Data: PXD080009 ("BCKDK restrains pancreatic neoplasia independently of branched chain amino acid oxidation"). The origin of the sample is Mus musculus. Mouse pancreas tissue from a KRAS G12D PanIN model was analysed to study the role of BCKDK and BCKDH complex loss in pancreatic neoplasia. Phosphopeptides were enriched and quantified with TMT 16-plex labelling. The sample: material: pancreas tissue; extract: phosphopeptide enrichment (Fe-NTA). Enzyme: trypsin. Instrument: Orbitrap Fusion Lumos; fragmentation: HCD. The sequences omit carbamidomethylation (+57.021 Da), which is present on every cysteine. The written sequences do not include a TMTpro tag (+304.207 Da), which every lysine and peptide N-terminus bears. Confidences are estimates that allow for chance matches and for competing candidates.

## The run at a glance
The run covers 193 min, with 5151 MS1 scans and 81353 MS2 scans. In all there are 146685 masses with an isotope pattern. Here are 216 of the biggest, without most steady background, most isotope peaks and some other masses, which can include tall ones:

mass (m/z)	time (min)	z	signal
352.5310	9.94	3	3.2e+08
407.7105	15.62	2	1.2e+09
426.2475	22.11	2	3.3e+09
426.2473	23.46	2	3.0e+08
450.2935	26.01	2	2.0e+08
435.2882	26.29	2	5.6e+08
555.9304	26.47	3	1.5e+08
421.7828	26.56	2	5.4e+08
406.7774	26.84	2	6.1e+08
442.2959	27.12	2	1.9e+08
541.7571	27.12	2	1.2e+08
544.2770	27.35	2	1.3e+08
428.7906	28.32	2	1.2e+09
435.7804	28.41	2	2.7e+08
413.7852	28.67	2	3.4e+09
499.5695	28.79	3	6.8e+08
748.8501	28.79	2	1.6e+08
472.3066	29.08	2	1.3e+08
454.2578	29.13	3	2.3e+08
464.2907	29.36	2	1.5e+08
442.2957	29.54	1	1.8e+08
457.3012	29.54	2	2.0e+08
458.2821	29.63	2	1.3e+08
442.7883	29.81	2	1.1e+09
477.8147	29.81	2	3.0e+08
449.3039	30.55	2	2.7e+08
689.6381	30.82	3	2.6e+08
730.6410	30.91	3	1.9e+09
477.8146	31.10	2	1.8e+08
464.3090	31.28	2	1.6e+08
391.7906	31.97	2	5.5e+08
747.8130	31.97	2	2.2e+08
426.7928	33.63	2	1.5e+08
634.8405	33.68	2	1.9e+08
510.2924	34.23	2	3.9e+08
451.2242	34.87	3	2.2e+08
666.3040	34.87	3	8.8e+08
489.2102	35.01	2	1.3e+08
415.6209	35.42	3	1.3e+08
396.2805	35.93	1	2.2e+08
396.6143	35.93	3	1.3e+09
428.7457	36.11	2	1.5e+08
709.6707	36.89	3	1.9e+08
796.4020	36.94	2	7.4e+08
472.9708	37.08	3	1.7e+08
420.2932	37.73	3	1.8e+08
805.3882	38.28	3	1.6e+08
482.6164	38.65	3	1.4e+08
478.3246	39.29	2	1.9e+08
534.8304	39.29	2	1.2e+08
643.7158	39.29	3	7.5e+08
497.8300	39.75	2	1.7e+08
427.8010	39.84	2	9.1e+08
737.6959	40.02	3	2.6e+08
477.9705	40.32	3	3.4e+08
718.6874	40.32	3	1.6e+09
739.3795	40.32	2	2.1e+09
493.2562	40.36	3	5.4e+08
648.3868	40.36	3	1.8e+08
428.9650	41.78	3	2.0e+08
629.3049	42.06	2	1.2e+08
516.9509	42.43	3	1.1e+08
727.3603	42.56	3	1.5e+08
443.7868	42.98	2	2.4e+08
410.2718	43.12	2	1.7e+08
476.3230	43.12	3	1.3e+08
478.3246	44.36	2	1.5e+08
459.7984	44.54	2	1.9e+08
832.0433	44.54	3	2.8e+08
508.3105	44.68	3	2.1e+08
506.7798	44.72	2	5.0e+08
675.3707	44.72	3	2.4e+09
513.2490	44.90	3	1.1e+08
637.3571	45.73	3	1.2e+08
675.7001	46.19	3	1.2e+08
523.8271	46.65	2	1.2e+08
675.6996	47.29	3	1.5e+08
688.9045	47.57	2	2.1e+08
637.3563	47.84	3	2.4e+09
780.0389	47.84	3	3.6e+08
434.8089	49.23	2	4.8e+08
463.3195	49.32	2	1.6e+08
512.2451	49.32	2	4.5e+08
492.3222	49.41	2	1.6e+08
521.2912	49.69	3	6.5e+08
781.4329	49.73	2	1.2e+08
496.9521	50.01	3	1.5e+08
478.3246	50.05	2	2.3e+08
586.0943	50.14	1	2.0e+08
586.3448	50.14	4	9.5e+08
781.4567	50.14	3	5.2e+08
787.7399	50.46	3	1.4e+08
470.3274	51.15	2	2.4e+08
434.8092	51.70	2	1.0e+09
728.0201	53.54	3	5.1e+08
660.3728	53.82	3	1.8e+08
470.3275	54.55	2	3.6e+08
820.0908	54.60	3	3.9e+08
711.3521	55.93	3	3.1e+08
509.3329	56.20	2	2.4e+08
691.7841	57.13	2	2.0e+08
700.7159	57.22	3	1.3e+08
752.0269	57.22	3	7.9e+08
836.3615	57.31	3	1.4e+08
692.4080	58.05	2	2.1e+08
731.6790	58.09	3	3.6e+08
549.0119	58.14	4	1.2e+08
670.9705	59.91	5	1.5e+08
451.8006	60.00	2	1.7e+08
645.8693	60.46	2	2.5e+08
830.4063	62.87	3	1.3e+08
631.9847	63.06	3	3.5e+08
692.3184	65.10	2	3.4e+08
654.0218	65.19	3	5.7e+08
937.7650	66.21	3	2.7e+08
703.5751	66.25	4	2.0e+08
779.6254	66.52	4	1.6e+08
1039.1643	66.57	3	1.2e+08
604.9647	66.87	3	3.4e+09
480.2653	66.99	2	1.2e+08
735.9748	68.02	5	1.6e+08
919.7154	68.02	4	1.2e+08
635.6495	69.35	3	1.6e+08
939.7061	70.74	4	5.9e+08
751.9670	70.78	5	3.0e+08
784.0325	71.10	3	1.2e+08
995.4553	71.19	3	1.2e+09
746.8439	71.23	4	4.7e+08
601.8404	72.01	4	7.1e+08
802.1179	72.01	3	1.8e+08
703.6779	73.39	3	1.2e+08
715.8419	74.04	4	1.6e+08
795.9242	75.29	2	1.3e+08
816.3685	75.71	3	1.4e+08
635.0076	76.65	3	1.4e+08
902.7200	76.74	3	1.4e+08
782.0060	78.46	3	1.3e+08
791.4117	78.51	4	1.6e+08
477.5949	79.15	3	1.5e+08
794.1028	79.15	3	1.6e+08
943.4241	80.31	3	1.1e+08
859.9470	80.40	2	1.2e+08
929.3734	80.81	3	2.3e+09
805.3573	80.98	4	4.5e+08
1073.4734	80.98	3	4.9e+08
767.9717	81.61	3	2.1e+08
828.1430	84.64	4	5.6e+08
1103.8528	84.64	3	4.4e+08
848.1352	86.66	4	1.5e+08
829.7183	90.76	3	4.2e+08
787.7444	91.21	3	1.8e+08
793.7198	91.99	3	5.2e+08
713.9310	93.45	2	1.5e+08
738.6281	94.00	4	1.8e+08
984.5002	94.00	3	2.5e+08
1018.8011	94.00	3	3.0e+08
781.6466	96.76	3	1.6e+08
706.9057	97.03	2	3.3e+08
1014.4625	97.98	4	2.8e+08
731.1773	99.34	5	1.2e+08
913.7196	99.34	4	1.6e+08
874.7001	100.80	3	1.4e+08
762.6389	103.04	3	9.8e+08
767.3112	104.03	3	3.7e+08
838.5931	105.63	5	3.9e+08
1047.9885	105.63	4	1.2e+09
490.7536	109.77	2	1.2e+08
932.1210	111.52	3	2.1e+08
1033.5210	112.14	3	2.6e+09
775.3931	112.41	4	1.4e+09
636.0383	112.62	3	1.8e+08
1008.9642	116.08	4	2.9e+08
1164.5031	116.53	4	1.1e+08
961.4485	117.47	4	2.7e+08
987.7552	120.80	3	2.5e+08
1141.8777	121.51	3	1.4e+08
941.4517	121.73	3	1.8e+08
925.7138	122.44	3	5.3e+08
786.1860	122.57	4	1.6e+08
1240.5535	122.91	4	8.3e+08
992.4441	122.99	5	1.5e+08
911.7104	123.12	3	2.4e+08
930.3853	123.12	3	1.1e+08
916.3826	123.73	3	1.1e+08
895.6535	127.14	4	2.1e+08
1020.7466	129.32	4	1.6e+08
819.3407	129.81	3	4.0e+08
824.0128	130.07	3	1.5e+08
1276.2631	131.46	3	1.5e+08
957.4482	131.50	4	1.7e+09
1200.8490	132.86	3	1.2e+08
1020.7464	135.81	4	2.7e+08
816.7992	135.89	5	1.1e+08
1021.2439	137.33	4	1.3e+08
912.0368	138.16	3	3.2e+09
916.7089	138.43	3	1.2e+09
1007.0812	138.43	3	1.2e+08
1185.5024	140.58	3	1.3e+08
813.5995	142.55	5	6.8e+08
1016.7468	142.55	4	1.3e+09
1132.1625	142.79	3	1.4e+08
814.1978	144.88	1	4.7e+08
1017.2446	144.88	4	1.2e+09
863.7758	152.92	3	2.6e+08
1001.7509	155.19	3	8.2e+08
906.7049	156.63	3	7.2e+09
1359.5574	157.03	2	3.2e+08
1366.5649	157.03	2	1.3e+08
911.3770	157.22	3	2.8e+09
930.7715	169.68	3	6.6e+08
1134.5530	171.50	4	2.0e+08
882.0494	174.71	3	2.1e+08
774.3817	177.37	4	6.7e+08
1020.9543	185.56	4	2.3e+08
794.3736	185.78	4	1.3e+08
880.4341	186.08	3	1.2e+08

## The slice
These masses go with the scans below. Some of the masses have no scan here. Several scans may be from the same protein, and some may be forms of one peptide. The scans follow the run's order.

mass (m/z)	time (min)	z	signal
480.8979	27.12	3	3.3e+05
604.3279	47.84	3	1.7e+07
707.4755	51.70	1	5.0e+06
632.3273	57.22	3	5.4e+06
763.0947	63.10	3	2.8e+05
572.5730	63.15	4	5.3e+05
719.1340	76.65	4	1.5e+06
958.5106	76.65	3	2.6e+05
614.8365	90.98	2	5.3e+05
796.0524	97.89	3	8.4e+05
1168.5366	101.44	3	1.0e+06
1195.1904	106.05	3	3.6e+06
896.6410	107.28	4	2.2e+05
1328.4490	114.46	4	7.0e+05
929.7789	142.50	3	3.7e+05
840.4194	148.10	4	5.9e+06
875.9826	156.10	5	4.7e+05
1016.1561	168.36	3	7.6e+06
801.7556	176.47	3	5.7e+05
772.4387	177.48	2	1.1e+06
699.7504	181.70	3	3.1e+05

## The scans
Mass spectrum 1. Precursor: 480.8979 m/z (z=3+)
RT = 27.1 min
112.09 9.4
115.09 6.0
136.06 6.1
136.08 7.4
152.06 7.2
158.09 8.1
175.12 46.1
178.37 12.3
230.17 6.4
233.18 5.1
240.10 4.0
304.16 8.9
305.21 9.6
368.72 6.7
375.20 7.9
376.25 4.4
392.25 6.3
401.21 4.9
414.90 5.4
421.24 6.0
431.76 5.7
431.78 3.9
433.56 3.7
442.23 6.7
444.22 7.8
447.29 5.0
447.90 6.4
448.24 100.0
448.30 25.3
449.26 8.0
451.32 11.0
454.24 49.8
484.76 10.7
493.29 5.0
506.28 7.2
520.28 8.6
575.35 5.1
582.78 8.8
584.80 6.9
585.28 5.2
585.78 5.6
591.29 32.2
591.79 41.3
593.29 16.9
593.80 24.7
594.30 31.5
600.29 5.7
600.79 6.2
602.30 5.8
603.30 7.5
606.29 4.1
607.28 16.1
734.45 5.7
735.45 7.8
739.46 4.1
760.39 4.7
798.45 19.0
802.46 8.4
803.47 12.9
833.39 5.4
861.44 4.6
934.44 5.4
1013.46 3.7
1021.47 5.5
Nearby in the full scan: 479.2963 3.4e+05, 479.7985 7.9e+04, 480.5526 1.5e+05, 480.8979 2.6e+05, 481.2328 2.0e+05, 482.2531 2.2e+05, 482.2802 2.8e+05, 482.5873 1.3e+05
Peptide call: STSRYS[+79.9663]AER
Match confidence: 99%
From: BCLAF1 and THRAP3 family member 3 (Bclaf3, A2AG58)
Peak assignments: 112.09 (immonium R-NH3), 136.08 (immonium Y), 158.09 (y1-NH3), 175.12 (y1), 304.16 (y2), 305.21 (intact tag), 368.72 (b4^2+), 375.20 (y3), 392.25 (b1), 444.22 (y4-H3PO4), 448.24 (prec-H3PO4^3+), 484.76 (b6-H3PO4^2+), 493.29 (b2), 520.28 (b7-H3PO4^2+), 584.80 (b8-H3PO4^2+), 607.28 (y5-H3PO4)

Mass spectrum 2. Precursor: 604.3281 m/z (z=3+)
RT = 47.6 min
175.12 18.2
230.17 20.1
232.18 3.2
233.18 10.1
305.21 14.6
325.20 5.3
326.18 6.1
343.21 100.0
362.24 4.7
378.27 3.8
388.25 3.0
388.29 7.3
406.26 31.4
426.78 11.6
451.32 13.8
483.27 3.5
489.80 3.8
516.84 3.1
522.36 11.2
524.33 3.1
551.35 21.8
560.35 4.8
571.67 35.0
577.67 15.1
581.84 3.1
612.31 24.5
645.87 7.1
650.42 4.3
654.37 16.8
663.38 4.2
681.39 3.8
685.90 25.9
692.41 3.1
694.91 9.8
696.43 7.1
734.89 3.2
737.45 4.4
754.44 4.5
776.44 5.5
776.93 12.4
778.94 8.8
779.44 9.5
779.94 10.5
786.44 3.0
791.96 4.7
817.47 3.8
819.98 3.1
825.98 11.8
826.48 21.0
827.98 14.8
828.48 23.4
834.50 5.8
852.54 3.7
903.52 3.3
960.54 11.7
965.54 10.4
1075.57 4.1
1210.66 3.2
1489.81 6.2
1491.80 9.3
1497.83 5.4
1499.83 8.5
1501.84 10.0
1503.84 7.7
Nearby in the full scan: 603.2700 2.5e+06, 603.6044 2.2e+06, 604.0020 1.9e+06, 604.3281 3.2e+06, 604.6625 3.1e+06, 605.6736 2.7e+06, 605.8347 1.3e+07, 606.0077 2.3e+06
Peptide call: TPPKS[+79.9663]PGDPAR
Match confidence: 98%
From: Tubulin polymerization-promoting protein (Tppp, Q7TQD2)
Peak assignments: 175.12 (y1), 305.21 (intact tag), 325.20 (y3-H2O), 326.18 (y3-NH3), 343.21 (y3), 378.27 (a1), 406.26 (b1), 516.84 (b4^2+), 551.35 (b5-H3PO4^2+), 571.67 (prec-H3PO4^3+), 612.31 (y6), 654.37 (y10-H3PO4^2+), 685.90 (b8-H3PO4^2+), 734.89 (b8^2+)

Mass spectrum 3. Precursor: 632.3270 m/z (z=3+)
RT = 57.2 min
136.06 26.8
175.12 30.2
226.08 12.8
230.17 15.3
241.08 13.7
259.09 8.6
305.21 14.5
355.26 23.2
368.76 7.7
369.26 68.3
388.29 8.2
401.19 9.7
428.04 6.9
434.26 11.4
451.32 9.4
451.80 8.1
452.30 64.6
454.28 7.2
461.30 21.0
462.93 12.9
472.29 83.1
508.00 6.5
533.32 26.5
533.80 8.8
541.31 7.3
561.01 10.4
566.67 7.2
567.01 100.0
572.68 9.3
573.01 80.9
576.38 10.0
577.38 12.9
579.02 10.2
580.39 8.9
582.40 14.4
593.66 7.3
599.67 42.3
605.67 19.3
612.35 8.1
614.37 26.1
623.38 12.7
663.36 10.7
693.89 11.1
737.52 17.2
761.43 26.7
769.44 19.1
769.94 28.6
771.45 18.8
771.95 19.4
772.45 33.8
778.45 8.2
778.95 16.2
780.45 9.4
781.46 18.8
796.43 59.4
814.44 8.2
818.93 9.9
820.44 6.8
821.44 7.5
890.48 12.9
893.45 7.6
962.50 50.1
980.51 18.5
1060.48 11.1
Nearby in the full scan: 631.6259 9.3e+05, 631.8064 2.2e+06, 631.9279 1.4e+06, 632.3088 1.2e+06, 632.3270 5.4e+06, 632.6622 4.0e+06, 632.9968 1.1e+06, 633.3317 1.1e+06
Peptide call: KPS[+79.9663]PSAS[+79.9663]PTVR
Match confidence: 98%
From: MICAL-like protein 1 (Micall1, Q8BGT6)
Peak assignments: 175.12 (y1), 305.21 (intact tag), 369.26 (b1^2+), 452.30 (b3-H3PO4^2+), 454.28 (y4-H2O), 472.29 (y4), 541.31 (y5-H3PO4), 599.67 (prec-H3PO4^3+), 612.35 (y6-H3PO4), 663.36 (b7-H3PO4^2+), 737.52 (b1), 796.43 (y8-H3PO4), 1060.48 (y10-H3PO4)

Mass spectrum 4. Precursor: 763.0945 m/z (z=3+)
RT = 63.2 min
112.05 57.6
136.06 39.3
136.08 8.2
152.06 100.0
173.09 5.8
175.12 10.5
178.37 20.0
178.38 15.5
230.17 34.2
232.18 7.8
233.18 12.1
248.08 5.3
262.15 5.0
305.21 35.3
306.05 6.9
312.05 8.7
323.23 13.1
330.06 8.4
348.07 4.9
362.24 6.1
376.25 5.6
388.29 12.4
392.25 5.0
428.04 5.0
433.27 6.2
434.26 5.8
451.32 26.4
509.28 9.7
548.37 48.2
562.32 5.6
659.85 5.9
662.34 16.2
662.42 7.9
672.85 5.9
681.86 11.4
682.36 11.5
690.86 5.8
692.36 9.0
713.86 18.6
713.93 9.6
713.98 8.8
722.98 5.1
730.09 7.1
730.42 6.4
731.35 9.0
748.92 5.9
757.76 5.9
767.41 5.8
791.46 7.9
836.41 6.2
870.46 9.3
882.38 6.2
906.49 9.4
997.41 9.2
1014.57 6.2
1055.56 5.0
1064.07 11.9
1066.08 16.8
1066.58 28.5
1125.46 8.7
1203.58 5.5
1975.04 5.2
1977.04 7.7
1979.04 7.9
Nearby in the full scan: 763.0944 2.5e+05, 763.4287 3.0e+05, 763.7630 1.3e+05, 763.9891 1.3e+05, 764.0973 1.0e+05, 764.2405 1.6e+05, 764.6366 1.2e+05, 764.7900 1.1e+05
Peptide call: GANDSSLKDENPK
Match confidence: 99%
From: Isoamyl acetate-hydrolyzing esterase 1 homolog (Iah1, Q9DB29)
Peak assignments: 305.21 (intact tag), 362.24 (b1), 433.27 (b2), 451.32 (y1), 548.37 (y2), 662.34 (b4), 662.42 (y3), 748.92 (b9^2+), 791.46 (y4), 836.41 (b6), 870.46 (b11^2+), 906.49 (y5)

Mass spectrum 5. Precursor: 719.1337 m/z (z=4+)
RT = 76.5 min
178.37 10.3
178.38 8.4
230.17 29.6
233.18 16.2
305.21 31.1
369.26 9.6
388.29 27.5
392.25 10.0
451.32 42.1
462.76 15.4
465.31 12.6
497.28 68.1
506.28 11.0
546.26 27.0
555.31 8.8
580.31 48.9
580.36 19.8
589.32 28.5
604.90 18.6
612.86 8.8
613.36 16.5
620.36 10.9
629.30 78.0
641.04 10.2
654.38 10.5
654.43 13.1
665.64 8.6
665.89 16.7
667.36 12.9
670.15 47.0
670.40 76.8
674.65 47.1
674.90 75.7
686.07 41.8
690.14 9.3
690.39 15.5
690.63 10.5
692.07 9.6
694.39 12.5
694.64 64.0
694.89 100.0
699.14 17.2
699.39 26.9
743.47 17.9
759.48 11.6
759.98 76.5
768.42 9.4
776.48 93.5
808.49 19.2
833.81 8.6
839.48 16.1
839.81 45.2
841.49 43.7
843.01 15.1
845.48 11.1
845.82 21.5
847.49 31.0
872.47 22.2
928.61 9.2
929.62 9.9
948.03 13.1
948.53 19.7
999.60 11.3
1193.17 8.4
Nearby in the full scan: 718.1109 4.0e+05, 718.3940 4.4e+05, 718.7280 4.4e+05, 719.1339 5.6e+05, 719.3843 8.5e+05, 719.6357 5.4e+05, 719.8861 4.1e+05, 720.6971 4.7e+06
Peptide call: SYVNRS[+79.9663]PS[+79.9663]PNVKPVEK
Match confidence: 99%
From: BCLAF1 and THRAP3 family member 3 (Bclaf3, A2AG58)
Peak assignments: 305.21 (intact tag), 392.25 (b1), 451.32 (y1), 462.76 (b5^2+), 497.28 (b6-H3PO4^2+), 546.26 (b6^2+), 555.31 (b2), 580.36 (y2), 604.90 (y5^2+), 629.30 (b8-H3PO4^2+), 654.38 (b3), 654.43 (y6^2+), 694.64 (prec-H3PO4^4+), 694.89 (prec-H3PO4^4+ isotope), 743.47 (int PNVK), 759.98 (y8^2+), 768.42 (b4), 776.48 (y4), 843.01 (y10-H3PO4^2+)

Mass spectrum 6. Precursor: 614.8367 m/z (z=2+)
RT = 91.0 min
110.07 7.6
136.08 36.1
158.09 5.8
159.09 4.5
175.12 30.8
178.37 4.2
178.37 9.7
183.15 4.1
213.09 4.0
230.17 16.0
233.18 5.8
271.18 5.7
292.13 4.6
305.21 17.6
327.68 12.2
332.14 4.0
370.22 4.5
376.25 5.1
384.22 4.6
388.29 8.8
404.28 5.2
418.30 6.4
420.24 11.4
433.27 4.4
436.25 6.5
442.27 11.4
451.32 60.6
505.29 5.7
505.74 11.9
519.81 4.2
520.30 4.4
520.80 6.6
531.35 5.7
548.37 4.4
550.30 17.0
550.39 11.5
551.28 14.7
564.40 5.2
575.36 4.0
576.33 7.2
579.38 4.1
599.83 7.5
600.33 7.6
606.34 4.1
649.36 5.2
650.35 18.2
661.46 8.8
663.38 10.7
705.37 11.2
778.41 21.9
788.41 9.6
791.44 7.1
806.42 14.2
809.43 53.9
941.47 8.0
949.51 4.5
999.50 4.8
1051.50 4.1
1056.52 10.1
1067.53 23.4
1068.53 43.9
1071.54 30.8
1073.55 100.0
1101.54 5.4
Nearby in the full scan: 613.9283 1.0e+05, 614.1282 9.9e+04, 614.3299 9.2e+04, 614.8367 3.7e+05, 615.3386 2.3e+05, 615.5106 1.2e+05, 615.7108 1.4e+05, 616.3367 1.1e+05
Peptide call: DMVQYLR
Match confidence: 99%
From: Isoamyl acetate-hydrolyzing esterase 1 homolog (Iah1, Q9DB29)
Peak assignments: 136.08 (immonium Y), 158.09 (y1-NH3), 175.12 (y1), 271.18 (y2-NH3), 305.21 (intact tag), 420.24 (b1), 551.28 (b2), 650.35 (b3), 778.41 (b4), 809.43 (y6), 941.47 (b5)

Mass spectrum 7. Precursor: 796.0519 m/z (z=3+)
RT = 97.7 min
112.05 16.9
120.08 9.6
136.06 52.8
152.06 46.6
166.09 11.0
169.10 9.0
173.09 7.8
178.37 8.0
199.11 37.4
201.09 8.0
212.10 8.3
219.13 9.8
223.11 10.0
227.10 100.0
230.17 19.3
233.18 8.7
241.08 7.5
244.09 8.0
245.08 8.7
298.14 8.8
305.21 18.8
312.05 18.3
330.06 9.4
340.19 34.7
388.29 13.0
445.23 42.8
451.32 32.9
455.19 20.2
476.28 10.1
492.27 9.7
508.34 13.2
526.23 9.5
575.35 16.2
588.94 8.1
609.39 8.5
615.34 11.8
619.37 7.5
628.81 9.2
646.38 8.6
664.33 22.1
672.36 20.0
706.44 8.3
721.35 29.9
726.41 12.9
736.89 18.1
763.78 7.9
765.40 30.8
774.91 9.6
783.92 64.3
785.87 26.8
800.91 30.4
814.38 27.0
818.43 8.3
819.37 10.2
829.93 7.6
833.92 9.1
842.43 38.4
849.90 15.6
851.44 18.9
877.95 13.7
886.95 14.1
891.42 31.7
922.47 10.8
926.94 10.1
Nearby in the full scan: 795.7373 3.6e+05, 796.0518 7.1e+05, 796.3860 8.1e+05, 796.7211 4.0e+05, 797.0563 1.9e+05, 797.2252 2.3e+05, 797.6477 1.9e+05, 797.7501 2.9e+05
Peptide call: RLSLES[+79.9663]EGANEGATAAPELS
Match confidence: 55%
Next best: RLS[+79.9663]LESEGANEGATAAPELS - 40%
From: Tubulin polymerization-promoting protein (Tppp, Q7TQD2)
Peak assignments for the first candidate: 219.13 (y2), 298.14 (int APE), 305.21 (intact tag), 340.19 (int PEL), 445.23 (y4), 615.34 (b9-H3PO4^2+), 628.81 (b8^2+), 664.33 (b9^2+), 672.36 (b10-H3PO4^2+), 721.35 (b10^2+), 736.89 (b11-H3PO4^2+), 765.40 (b12-H3PO4^2+), 785.87 (b11^2+), 800.91 (b13-H3PO4^2+), 814.38 (b12^2+), 849.90 (b13^2+), 851.44 (b14-H3PO4^2+), 886.95 (b15-H3PO4^2+), 891.42 (b14-H2O^2+), 922.47 (b16-H3PO4^2+), 926.94 (b15-H2O^2+)

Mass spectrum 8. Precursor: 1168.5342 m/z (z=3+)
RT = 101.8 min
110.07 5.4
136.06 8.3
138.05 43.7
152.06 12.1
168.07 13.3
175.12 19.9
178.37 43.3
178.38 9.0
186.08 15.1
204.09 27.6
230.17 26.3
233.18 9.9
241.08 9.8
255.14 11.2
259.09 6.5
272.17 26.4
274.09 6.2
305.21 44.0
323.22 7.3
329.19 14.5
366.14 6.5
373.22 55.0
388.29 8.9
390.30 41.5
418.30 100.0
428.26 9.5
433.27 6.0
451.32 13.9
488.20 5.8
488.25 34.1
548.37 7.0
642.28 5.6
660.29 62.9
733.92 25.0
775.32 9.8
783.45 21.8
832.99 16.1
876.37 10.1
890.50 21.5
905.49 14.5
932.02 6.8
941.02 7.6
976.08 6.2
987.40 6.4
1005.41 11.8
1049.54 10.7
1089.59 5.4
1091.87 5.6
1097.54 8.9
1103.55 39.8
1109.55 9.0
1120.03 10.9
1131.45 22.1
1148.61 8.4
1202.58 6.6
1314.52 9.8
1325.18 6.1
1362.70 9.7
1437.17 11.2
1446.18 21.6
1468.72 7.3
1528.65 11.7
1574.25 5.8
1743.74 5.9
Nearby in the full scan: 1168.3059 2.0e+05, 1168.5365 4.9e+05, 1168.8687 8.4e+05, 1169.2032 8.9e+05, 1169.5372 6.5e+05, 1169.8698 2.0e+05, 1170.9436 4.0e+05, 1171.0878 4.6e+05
Peptide call: LPSSTDKEVVDTLS[+79.9663]NGS[+79.9663]ETDGDDTPR
Match confidence: 70%
Next best: LPSSTDKEVVDT[+79.9663]LSNGS[+79.9663]ETDGDDTPR - 25%
From: Trafficking protein particle complex subunit 12 (Trappc12, Q8K2L8)
Peak assignments for the first candidate: 175.12 (y1), 255.14 (y2-NH3), 272.17 (y2), 305.21 (intact tag), 373.22 (y3), 390.30 (a1), 418.30 (b1), 488.20 (int PSSTD), 488.25 (y4), 642.28 (y6-H2O), 660.29 (y6), 733.92 (b8^2+), 775.32 (y7), 783.45 (b9^2+), 832.99 (b10^2+), 876.37 (y8), 890.50 (b11^2+), 905.49 (b6), 932.02 (b12-H2O^2+), 941.02 (b12^2+), 987.40 (y9-H2O), 1005.41 (y9), 1131.45 (y11-H3PO4)

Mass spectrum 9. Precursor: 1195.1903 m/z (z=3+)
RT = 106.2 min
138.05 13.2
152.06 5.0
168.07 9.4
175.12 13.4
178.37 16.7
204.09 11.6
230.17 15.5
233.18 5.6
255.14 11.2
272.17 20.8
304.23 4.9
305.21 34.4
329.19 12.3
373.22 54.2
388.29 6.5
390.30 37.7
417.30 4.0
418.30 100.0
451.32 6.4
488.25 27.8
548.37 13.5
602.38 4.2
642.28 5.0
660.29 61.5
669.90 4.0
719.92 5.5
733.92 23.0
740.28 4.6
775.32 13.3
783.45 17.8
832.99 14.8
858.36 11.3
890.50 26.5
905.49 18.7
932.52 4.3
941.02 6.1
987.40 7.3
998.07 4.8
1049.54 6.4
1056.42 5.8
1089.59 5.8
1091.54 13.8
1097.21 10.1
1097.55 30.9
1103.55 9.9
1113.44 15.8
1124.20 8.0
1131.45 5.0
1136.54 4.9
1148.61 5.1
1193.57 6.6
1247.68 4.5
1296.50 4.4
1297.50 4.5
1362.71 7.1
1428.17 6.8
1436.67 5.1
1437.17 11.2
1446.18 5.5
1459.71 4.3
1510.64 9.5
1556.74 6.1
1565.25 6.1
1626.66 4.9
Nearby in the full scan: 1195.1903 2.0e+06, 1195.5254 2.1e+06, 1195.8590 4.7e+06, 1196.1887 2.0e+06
Peptide call: LPSSTDKEVVDTLS[+79.9663]NGS[+79.9663]ET[+79.9663]DGDDTPR
Match confidence: 65%
Next best: LPSSTDKEVVDT[+79.9663]LS[+79.9663]NGSET[+79.9663]DGDDTPR - 25%
From: Trafficking protein particle complex subunit 12 (Trappc12, Q8K2L8)
Peak assignments for the first candidate: 175.12 (y1), 255.14 (y2-NH3), 272.17 (y2), 305.21 (intact tag), 373.22 (y3), 390.30 (a1), 418.30 (b1), 488.25 (y4), 602.38 (b3), 642.28 (y6-H2O), 660.29 (y6), 733.92 (b8^2+), 775.32 (y7), 783.45 (b9^2+), 832.99 (b10^2+), 858.36 (y8-H3PO4), 890.50 (b11^2+), 905.49 (b6), 941.02 (b12^2+), 987.40 (y9-H3PO4)

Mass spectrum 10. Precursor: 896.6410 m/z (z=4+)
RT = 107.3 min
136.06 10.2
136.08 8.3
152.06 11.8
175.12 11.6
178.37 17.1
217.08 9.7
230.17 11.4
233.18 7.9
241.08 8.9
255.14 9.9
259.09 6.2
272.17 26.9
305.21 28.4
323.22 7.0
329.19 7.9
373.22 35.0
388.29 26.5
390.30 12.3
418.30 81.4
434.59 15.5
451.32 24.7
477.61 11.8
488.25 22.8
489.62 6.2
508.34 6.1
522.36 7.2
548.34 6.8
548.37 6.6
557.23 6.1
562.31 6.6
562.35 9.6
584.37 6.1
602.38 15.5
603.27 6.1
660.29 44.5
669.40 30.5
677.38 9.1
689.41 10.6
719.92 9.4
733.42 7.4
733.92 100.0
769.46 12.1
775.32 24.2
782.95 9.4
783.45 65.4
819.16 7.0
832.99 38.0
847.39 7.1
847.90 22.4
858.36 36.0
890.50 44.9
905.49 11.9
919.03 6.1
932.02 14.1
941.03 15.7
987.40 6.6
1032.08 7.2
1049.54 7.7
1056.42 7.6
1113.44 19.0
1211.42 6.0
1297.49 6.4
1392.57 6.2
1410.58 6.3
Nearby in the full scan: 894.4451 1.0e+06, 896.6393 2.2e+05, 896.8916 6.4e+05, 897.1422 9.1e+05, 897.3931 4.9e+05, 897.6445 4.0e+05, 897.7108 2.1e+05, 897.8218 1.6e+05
Peptide call: LPSSTDKEVVDTLS[+79.9663]NGS[+79.9663]ET[+79.9663]DGDDTPR
Match confidence: 80%
Next best: LPSSTDKEVVDT[+79.9663]LSNGS[+79.9663]ET[+79.9663]DGDDTPR - 15%
From: Trafficking protein particle complex subunit 12 (Trappc12, Q8K2L8)
Peak assignments for the first candidate: 175.12 (y1), 217.08 (int TD), 255.14 (y2-NH3), 272.17 (y2), 305.21 (intact tag), 373.22 (y3), 390.30 (a1), 418.30 (b1), 488.25 (y4), 548.34 (int DK), 562.35 (int KE), 584.37 (b3-H2O), 602.38 (b3), 603.27 (y5), 660.29 (y6), 669.40 (b7^2+), 677.38 (int DKE), 689.41 (b4), 733.92 (b8^2+), 775.32 (y7), 783.45 (b9^2+), 832.99 (b10^2+), 858.36 (y8-H3PO4), 890.50 (b11^2+), 905.49 (b6), 932.02 (b12-H2O^2+), 941.03 (b12^2+), 987.40 (y9-H3PO4), 1032.08 (b14-H3PO4^2+), 1211.42 (y11-H3PO4)

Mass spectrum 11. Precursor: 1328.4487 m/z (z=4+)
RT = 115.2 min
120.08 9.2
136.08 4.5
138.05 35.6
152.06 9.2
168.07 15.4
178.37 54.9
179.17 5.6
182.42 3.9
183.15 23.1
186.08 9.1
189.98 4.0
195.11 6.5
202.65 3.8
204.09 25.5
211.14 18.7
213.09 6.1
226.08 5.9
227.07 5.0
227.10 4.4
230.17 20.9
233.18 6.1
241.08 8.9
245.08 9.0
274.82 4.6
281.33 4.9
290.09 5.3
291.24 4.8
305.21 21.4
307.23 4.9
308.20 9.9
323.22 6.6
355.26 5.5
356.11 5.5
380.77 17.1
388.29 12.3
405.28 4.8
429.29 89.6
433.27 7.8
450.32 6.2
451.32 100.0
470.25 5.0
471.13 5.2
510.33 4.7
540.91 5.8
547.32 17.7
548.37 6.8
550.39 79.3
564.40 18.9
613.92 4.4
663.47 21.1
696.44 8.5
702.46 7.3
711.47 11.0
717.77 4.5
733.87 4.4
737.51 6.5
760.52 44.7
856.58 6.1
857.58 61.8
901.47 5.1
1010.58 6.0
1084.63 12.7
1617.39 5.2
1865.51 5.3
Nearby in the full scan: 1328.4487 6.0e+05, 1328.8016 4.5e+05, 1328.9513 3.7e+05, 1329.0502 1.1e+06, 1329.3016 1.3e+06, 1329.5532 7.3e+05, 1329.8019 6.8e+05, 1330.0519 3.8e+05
Peptide call: no peptide assigned

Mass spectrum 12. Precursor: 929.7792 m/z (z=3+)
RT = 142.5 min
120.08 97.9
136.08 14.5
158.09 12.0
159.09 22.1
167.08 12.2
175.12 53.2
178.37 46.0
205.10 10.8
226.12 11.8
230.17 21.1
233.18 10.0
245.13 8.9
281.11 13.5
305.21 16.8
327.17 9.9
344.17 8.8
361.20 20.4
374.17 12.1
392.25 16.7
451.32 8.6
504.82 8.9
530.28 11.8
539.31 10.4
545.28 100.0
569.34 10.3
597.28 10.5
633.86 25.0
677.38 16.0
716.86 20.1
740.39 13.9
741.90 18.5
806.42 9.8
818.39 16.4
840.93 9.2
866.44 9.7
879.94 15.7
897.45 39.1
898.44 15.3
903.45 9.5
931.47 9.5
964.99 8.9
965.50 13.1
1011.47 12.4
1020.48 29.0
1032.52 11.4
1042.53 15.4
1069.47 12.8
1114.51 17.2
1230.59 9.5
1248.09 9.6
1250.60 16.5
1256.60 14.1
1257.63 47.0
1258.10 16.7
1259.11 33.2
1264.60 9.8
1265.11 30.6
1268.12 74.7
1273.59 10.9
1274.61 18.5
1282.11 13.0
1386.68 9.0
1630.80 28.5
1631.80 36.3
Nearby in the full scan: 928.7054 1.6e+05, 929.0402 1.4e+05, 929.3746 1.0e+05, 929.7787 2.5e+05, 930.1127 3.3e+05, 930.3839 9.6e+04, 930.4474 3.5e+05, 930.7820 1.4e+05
Peptide call: SFSNYRPFEPQTLGFS[+79.9663]PSWR
Match confidence: 99%
From: Selenide, water dikinase 2 (Sephs2, P97364)
Peak assignments: 120.08 (immonium F), 136.08 (immonium Y), 158.09 (y1-NH3), 159.09 (immonium W), 175.12 (y1), 205.10 (int GF), 226.12 (int PQ), 245.13 (int PF), 305.21 (intact tag), 327.17 (int PQT), 344.17 (y2-NH3), 361.20 (y2), 374.17 (int PFE), 392.25 (b1), 530.28 (b6^2+), 539.31 (b2), 545.28 (y4), 716.86 (b9^2+), 740.39 (b4), 818.39 (y7-H3PO4), 879.94 (b12^2+), 903.45 (b5), 931.47 (y8-H3PO4), 964.99 (b14^2+), 965.50 (b14^2+ isotope), 1032.52 (y9-H3PO4), 1042.53 (b6-NH3), 1257.63 (y11-H3PO4), 1386.68 (y12-H3PO4), 1630.80 (y14-H3PO4), 1631.80 (y14-H3PO4 isotope)

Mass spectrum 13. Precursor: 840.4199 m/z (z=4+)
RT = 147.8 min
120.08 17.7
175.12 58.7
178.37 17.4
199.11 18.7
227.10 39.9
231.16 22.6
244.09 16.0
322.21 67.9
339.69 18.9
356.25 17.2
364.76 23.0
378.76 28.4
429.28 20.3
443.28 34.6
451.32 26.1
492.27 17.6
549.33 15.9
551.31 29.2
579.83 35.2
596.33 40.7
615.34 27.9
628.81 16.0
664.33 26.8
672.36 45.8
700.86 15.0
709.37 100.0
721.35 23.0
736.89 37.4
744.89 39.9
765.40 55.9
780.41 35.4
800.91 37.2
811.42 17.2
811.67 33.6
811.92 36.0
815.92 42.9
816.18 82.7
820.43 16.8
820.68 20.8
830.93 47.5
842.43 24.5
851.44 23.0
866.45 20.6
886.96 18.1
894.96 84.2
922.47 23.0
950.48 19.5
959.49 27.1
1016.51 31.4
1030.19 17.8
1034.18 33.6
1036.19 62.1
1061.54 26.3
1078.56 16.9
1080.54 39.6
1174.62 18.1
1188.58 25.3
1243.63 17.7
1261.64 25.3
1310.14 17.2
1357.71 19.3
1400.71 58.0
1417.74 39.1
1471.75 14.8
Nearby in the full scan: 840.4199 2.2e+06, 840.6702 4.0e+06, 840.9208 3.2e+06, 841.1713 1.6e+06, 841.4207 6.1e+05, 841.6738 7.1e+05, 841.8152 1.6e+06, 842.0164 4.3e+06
Peptide call: RLS[+79.9663]LESEGANEGATAAPELSALEEAFRR
Match confidence: 99%
From: Tubulin polymerization-promoting protein (Tppp, Q7TQD2)
Peak assignments: 120.08 (immonium F), 175.12 (y1), 199.11 (int PE-CO), 227.10 (int PE), 231.16 (b1^2+), 244.09 (int NE), 322.21 (b3-H3PO4^2+), 339.69 (y5^2+), 378.76 (b4-H3PO4^2+), 443.28 (b5-H3PO4^2+), 492.27 (b5^2+), 549.33 (y4), 551.31 (b7-H3PO4^2+), 579.83 (b8-H3PO4^2+), 596.33 (y10^2+), 615.34 (b9-H3PO4^2+), 628.81 (b8^2+), 664.33 (b9^2+), 672.36 (b10-H3PO4^2+), 700.86 (y12-NH3^2+), 709.37 (y12^2+), 721.35 (b10^2+), 736.89 (b11-H3PO4^2+), 744.89 (y13^2+), 765.40 (b12-H3PO4^2+), 780.41 (y14^2+), 800.91 (b13-H3PO4^2+), 815.92 (prec-H3PO4^4+), 816.18 (prec-H3PO4^4+ isotope), 830.93 (y15^2+), 851.44 (b14-H3PO4^2+), 866.45 (y16^2+), 886.96 (b15-H3PO4^2+), 894.96 (y17^2+), 922.47 (b16-H3PO4^2+), 950.48 (y18-H2O^2+), 959.49 (y18^2+), 1016.51 (y19^2+), 1061.54 (y9-NH3), 1078.56 (y9), 1080.54 (y21^2+), 1174.62 (y10-NH3), 1188.58 (y23^2+), 1400.71 (y12-NH3), 1417.74 (y12), 1471.75 (y13-NH3)

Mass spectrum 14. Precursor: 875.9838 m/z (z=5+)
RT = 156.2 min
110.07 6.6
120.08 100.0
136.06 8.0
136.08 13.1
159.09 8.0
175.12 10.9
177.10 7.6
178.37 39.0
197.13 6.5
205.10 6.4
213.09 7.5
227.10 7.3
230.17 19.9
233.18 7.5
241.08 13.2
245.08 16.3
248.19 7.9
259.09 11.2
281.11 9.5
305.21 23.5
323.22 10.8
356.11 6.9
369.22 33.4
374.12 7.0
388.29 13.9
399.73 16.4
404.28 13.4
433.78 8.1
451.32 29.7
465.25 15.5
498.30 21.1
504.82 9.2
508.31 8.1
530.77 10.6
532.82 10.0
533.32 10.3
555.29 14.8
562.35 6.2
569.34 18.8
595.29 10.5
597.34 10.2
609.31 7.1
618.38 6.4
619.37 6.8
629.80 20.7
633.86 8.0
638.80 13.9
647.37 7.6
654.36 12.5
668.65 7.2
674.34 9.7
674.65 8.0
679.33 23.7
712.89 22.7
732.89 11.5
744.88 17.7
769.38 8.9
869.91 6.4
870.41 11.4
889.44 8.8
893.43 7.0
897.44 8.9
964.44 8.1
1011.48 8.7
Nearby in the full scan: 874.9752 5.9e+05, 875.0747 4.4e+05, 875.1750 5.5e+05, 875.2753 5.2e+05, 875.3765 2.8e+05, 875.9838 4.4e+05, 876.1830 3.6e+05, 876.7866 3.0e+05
Peptide call: LNEHMMES[+79.9663]VLISDS[+79.9663]PNNSEGDVGDLGCLQDVGEPPR at M+1
Match confidence: 25%
Next best: LNEHMMESVLIS[+79.9663]DS[+79.9663]PNNSEGDVGDLGCLQDVGEPPR at M+1 - 25%; LNEHMMESVLISDS[+79.9663]PNNS[+79.9663]EGDVGDLGCLQDVGEPPR at M+1 - 20%; LNEHMMES[+79.9663]VLISDSPNNS[+79.9663]EGDVGDLGCLQDVGEPPR at M+1 - 5%
From: Trafficking protein particle complex subunit 12 (Trappc12, Q8K2L8), if the peptide is right
Peak assignments for the first candidate: 110.07 (immonium H), 175.12 (y1), 305.21 (intact tag), 369.22 (y3), 399.73 (b4^2+), 465.25 (b5^2+), 530.77 (b6^2+), 555.29 (y5), 595.29 (b7^2+), 629.80 (b8-H3PO4^2+), 654.36 (y6), 679.33 (b9-H3PO4^2+), 769.38 (y7), 897.44 (y8)

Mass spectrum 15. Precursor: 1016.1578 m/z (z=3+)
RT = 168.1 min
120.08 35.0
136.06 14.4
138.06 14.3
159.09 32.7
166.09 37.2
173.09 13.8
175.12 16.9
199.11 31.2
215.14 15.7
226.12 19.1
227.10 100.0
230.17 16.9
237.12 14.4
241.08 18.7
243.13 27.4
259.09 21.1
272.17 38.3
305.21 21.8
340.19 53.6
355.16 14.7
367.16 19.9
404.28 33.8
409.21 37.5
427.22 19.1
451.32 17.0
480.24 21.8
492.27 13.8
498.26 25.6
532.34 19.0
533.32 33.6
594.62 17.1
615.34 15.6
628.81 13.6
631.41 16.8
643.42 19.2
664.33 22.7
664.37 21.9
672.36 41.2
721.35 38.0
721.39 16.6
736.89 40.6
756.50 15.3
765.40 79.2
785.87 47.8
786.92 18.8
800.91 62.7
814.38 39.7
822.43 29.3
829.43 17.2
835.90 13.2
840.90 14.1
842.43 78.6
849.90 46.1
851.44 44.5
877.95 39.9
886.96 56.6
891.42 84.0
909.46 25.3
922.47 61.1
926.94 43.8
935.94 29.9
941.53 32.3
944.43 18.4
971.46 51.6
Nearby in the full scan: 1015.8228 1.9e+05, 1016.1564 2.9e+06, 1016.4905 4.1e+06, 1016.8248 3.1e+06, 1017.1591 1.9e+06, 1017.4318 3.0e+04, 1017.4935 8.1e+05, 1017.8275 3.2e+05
Against scan 13, this peptide measures about 312.20 Da lighter. The peaks in common include that scan's b5^2+, b8^2+, b9^2+ and b10^2+. Moved by the same mass: that scan's y4 to 237.12 (y2 here).
Peptide call: RLS[+79.9663]LESEGANEGATAAPELSALEEAF
Match confidence: 75%
Next best: RLSLES[+79.9663]EGANEGATAAPELSALEEAF - 20%
From: Tubulin polymerization-promoting protein (Tppp, Q7TQD2)
Peak assignments for the first candidate: 120.08 (immonium F), 166.09 (y1), 173.09 (int AT), 199.11 (int PE-CO), 215.14 (int LE-CO), 227.10 (int PE), 237.12 (y2), 241.08 (int EE-H2O), 243.13 (int LE), 259.09 (int EE), 305.21 (intact tag), 340.19 (int PEL), 427.22 (int PELS), 492.27 (b5^2+), 498.26 (int PELSA), 615.34 (b9-H3PO4^2+), 628.81 (b8^2+), 643.42 (b3-H3PO4), 664.33 (b9^2+), 672.36 (b10-H3PO4^2+), 721.35 (b10^2+), 736.89 (b11-H3PO4^2+), 756.50 (b4-H3PO4), 765.40 (b12-H3PO4^2+), 785.87 (b11^2+), 800.91 (b13-H3PO4^2+), 814.38 (b12^2+), 840.90 (b13-H2O^2+), 849.90 (b13^2+), 851.44 (b14-H3PO4^2+), 886.96 (b15-H3PO4^2+), 891.42 (b14-H2O^2+), 922.47 (b16-H3PO4^2+), 926.94 (b15-H2O^2+), 935.94 (b15^2+), 971.46 (b16^2+)

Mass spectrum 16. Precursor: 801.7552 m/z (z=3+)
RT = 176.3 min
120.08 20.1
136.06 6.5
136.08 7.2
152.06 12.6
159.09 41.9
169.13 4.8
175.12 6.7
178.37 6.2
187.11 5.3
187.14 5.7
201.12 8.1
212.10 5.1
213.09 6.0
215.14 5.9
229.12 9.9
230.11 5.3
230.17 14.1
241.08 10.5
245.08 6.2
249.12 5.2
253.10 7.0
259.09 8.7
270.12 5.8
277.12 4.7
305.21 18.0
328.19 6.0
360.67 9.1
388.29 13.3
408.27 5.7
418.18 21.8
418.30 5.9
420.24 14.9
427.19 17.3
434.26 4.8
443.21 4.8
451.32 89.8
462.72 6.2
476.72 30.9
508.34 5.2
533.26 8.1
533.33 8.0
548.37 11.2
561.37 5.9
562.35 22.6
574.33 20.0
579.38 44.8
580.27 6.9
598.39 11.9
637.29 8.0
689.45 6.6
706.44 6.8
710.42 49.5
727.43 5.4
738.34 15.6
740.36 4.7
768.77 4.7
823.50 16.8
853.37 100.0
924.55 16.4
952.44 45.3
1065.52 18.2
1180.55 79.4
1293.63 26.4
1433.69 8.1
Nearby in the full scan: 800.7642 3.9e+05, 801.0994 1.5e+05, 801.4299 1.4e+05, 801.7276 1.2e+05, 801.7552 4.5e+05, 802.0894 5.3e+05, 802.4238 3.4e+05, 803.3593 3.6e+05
Peptide call: DCGTDVLDLWTLMQK
Match confidence: 99%
From: Isoamyl acetate-hydrolyzing esterase 1 homolog (Iah1, Q9DB29)
Peak assignments: 159.09 (immonium W), 187.14 (int TL-CO), 201.12 (int LD-CO), 215.14 (int TL), 229.12 (int LD), 305.21 (intact tag), 328.19 (int DVL), 420.24 (b1), 443.21 (int DVLD), 451.32 (y1), 561.37 (y2-H2O), 562.35 (y2-NH3), 579.38 (y2), 580.27 (b2), 637.29 (b3), 710.42 (y3), 738.34 (b4), 823.50 (y4), 853.37 (b5), 924.55 (y5), 952.44 (b6), 1065.52 (b7), 1180.55 (b8), 1293.63 (b9)

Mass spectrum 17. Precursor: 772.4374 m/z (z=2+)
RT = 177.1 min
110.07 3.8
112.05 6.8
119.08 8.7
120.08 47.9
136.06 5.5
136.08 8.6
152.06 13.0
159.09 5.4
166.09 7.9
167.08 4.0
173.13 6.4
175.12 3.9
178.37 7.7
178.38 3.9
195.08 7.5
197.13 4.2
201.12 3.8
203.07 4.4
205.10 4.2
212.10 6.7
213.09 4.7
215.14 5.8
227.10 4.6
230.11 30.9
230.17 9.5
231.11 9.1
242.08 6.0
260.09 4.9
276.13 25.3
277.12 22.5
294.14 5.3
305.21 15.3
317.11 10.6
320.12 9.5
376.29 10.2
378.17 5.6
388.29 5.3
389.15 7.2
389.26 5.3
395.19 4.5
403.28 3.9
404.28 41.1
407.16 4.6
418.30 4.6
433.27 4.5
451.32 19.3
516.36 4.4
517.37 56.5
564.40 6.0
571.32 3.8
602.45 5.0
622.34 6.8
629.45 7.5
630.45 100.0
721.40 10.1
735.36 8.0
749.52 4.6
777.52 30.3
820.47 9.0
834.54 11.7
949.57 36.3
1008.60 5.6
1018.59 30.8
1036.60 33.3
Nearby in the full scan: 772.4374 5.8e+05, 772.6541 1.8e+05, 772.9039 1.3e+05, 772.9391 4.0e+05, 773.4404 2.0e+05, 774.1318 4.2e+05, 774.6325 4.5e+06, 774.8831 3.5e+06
Peptide call: VLLFGDSITQF
Match confidence: 99%
From: Isoamyl acetate-hydrolyzing esterase 1 homolog (Iah1, Q9DB29)
Peak assignments: 120.08 (immonium F), 166.09 (y1), 173.13 (int SI-CO), 197.13 (int IT-H2O), 201.12 (int SI), 203.07 (int DS), 205.10 (int FG), 212.10 (int TQ-H2O), 215.14 (int IT), 230.11 (int TQ), 242.08 (int GDS-H2O), 260.09 (int GDS), 276.13 (y2-H2O), 277.12 (y2-NH3), 294.14 (y2), 305.21 (intact tag), 320.12 (int FGD), 376.29 (a1), 378.17 (y3-NH3), 395.19 (y3), 404.28 (b1), 407.16 (int FGDS), 517.37 (b2), 602.45 (a3), 630.45 (b3), 749.52 (a4), 777.52 (b4), 834.54 (b5), 949.57 (b6), 1008.60 (a7), 1018.59 (b7-H2O), 1036.60 (b7)

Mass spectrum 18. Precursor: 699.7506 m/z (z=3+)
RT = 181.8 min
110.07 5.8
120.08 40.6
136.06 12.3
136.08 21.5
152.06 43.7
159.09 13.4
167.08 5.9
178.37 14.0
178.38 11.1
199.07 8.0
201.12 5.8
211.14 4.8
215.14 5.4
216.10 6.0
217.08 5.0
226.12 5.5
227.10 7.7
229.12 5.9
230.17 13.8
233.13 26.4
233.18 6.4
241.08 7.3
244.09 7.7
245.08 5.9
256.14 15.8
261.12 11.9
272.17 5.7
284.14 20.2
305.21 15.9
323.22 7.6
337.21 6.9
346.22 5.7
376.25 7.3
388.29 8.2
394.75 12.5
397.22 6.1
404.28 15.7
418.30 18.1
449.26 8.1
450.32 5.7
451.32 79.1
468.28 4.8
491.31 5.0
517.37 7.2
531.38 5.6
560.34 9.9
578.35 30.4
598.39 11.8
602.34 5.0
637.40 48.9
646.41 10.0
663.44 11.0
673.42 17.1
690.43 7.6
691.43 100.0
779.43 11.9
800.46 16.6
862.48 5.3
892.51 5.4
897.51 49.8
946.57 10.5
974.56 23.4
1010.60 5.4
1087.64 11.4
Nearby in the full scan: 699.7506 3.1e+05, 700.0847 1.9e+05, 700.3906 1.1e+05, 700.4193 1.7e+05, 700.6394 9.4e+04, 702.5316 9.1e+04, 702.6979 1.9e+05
Peptide call: VSSLPWLLPYWK
Match confidence: 99%
From: Isoamyl acetate-hydrolyzing esterase 1 homolog (Iah1, Q9DB29)
Peak assignments: 136.08 (immonium Y), 159.09 (immonium W), 201.12 (int SL), 211.14 (int LP), 233.13 (int PY-CO), 256.14 (int PW-CO), 261.12 (int PY), 284.14 (int PW), 305.21 (intact tag), 397.22 (int LPW), 404.28 (b1), 449.26 (y4^2+), 451.32 (y1), 491.31 (b2), 560.34 (b3-H2O), 578.35 (b3), 637.40 (y2), 663.44 (a4), 673.42 (b4-H2O), 691.43 (b4), 800.46 (y3), 897.51 (y4), 946.57 (a6), 974.56 (b6), 1010.60 (y5), 1087.64 (b7)

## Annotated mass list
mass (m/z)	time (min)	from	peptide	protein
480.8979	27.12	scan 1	STSRYS[+79.9663]AER	Bclaf3
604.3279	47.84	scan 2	TPPKS[+79.9663]PGDPAR	Tppp
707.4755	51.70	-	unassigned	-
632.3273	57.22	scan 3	KPS[+79.9663]PSAS[+79.9663]PTVR	Micall1
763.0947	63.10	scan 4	GANDSSLKDENPK	Iah1
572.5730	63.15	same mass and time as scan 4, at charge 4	GANDSSLKDENPK	Iah1
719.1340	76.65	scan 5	SYVNRS[+79.9663]PS[+79.9663]PNVKPVEK	Bclaf3
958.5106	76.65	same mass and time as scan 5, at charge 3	SYVNRS[+79.9663]PS[+79.9663]PNVKPVEK	Bclaf3
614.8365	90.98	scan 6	DMVQYLR	Iah1
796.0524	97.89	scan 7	RLSLES[+79.9663]EGANEGATAAPELS (site uncertain)	Tppp
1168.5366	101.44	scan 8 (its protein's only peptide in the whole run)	LPSSTDKEVVDTLS[+79.9663]NGS[+79.9663]ETDGDDTPR (site uncertain)	Trappc12 (rests on one peptide)
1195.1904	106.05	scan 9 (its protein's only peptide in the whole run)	LPSSTDKEVVDTLS[+79.9663]NGS[+79.9663]ET[+79.9663]DGDDTPR (site uncertain)	Trappc12 (rests on one peptide)
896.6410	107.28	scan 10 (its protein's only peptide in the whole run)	LPSSTDKEVVDTLS[+79.9663]NGS[+79.9663]ET[+79.9663]DGDDTPR (site uncertain)	Trappc12 (rests on one peptide)
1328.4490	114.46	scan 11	unassigned	-
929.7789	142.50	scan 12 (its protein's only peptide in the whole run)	SFSNYRPFEPQTLGFS[+79.9663]PSWR	Sephs2 (rests on one peptide)
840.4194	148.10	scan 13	RLS[+79.9663]LESEGANEGATAAPELSALEEAFRR	Tppp
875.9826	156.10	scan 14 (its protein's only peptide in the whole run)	LNEHMMES[+79.9663]VLISDS[+79.9663]PNNSEGDVGDLGCLQDVGEPPR at M+1 (only a guess)	Trappc12, if the peptide is right (rests on one peptide)
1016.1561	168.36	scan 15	RLS[+79.9663]LESEGANEGATAAPELSALEEAF (site uncertain)	Tppp
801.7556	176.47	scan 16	DCGTDVLDLWTLMQK	Iah1
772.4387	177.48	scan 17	VLLFGDSITQF	Iah1
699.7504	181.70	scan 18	VSSLPWLLPYWK	Iah1

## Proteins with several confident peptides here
- Scans 1 and 5: 2 peptides of BCLAF1 and THRAP3 family member 3 (Bclaf3, A2AG58). These scans cover residues 73-88 and 440-448 of its 752 residues.
- Scans 2, 7, 13 and 15: 4 peptides of Tubulin polymerization-promoting protein (Tppp, Q7TQD2). These scans cover residues 15-25 and 29-56 of its 218 residues.
- Scans 4, 6, 16, 17 and 18: 5 peptides of Isoamyl acetate-hydrolyzing esterase 1 homolog (Iah1, Q9DB29). These scans cover residues 18-28, 87-99, 113-119, 172-186 and 221-232 of its 249 residues.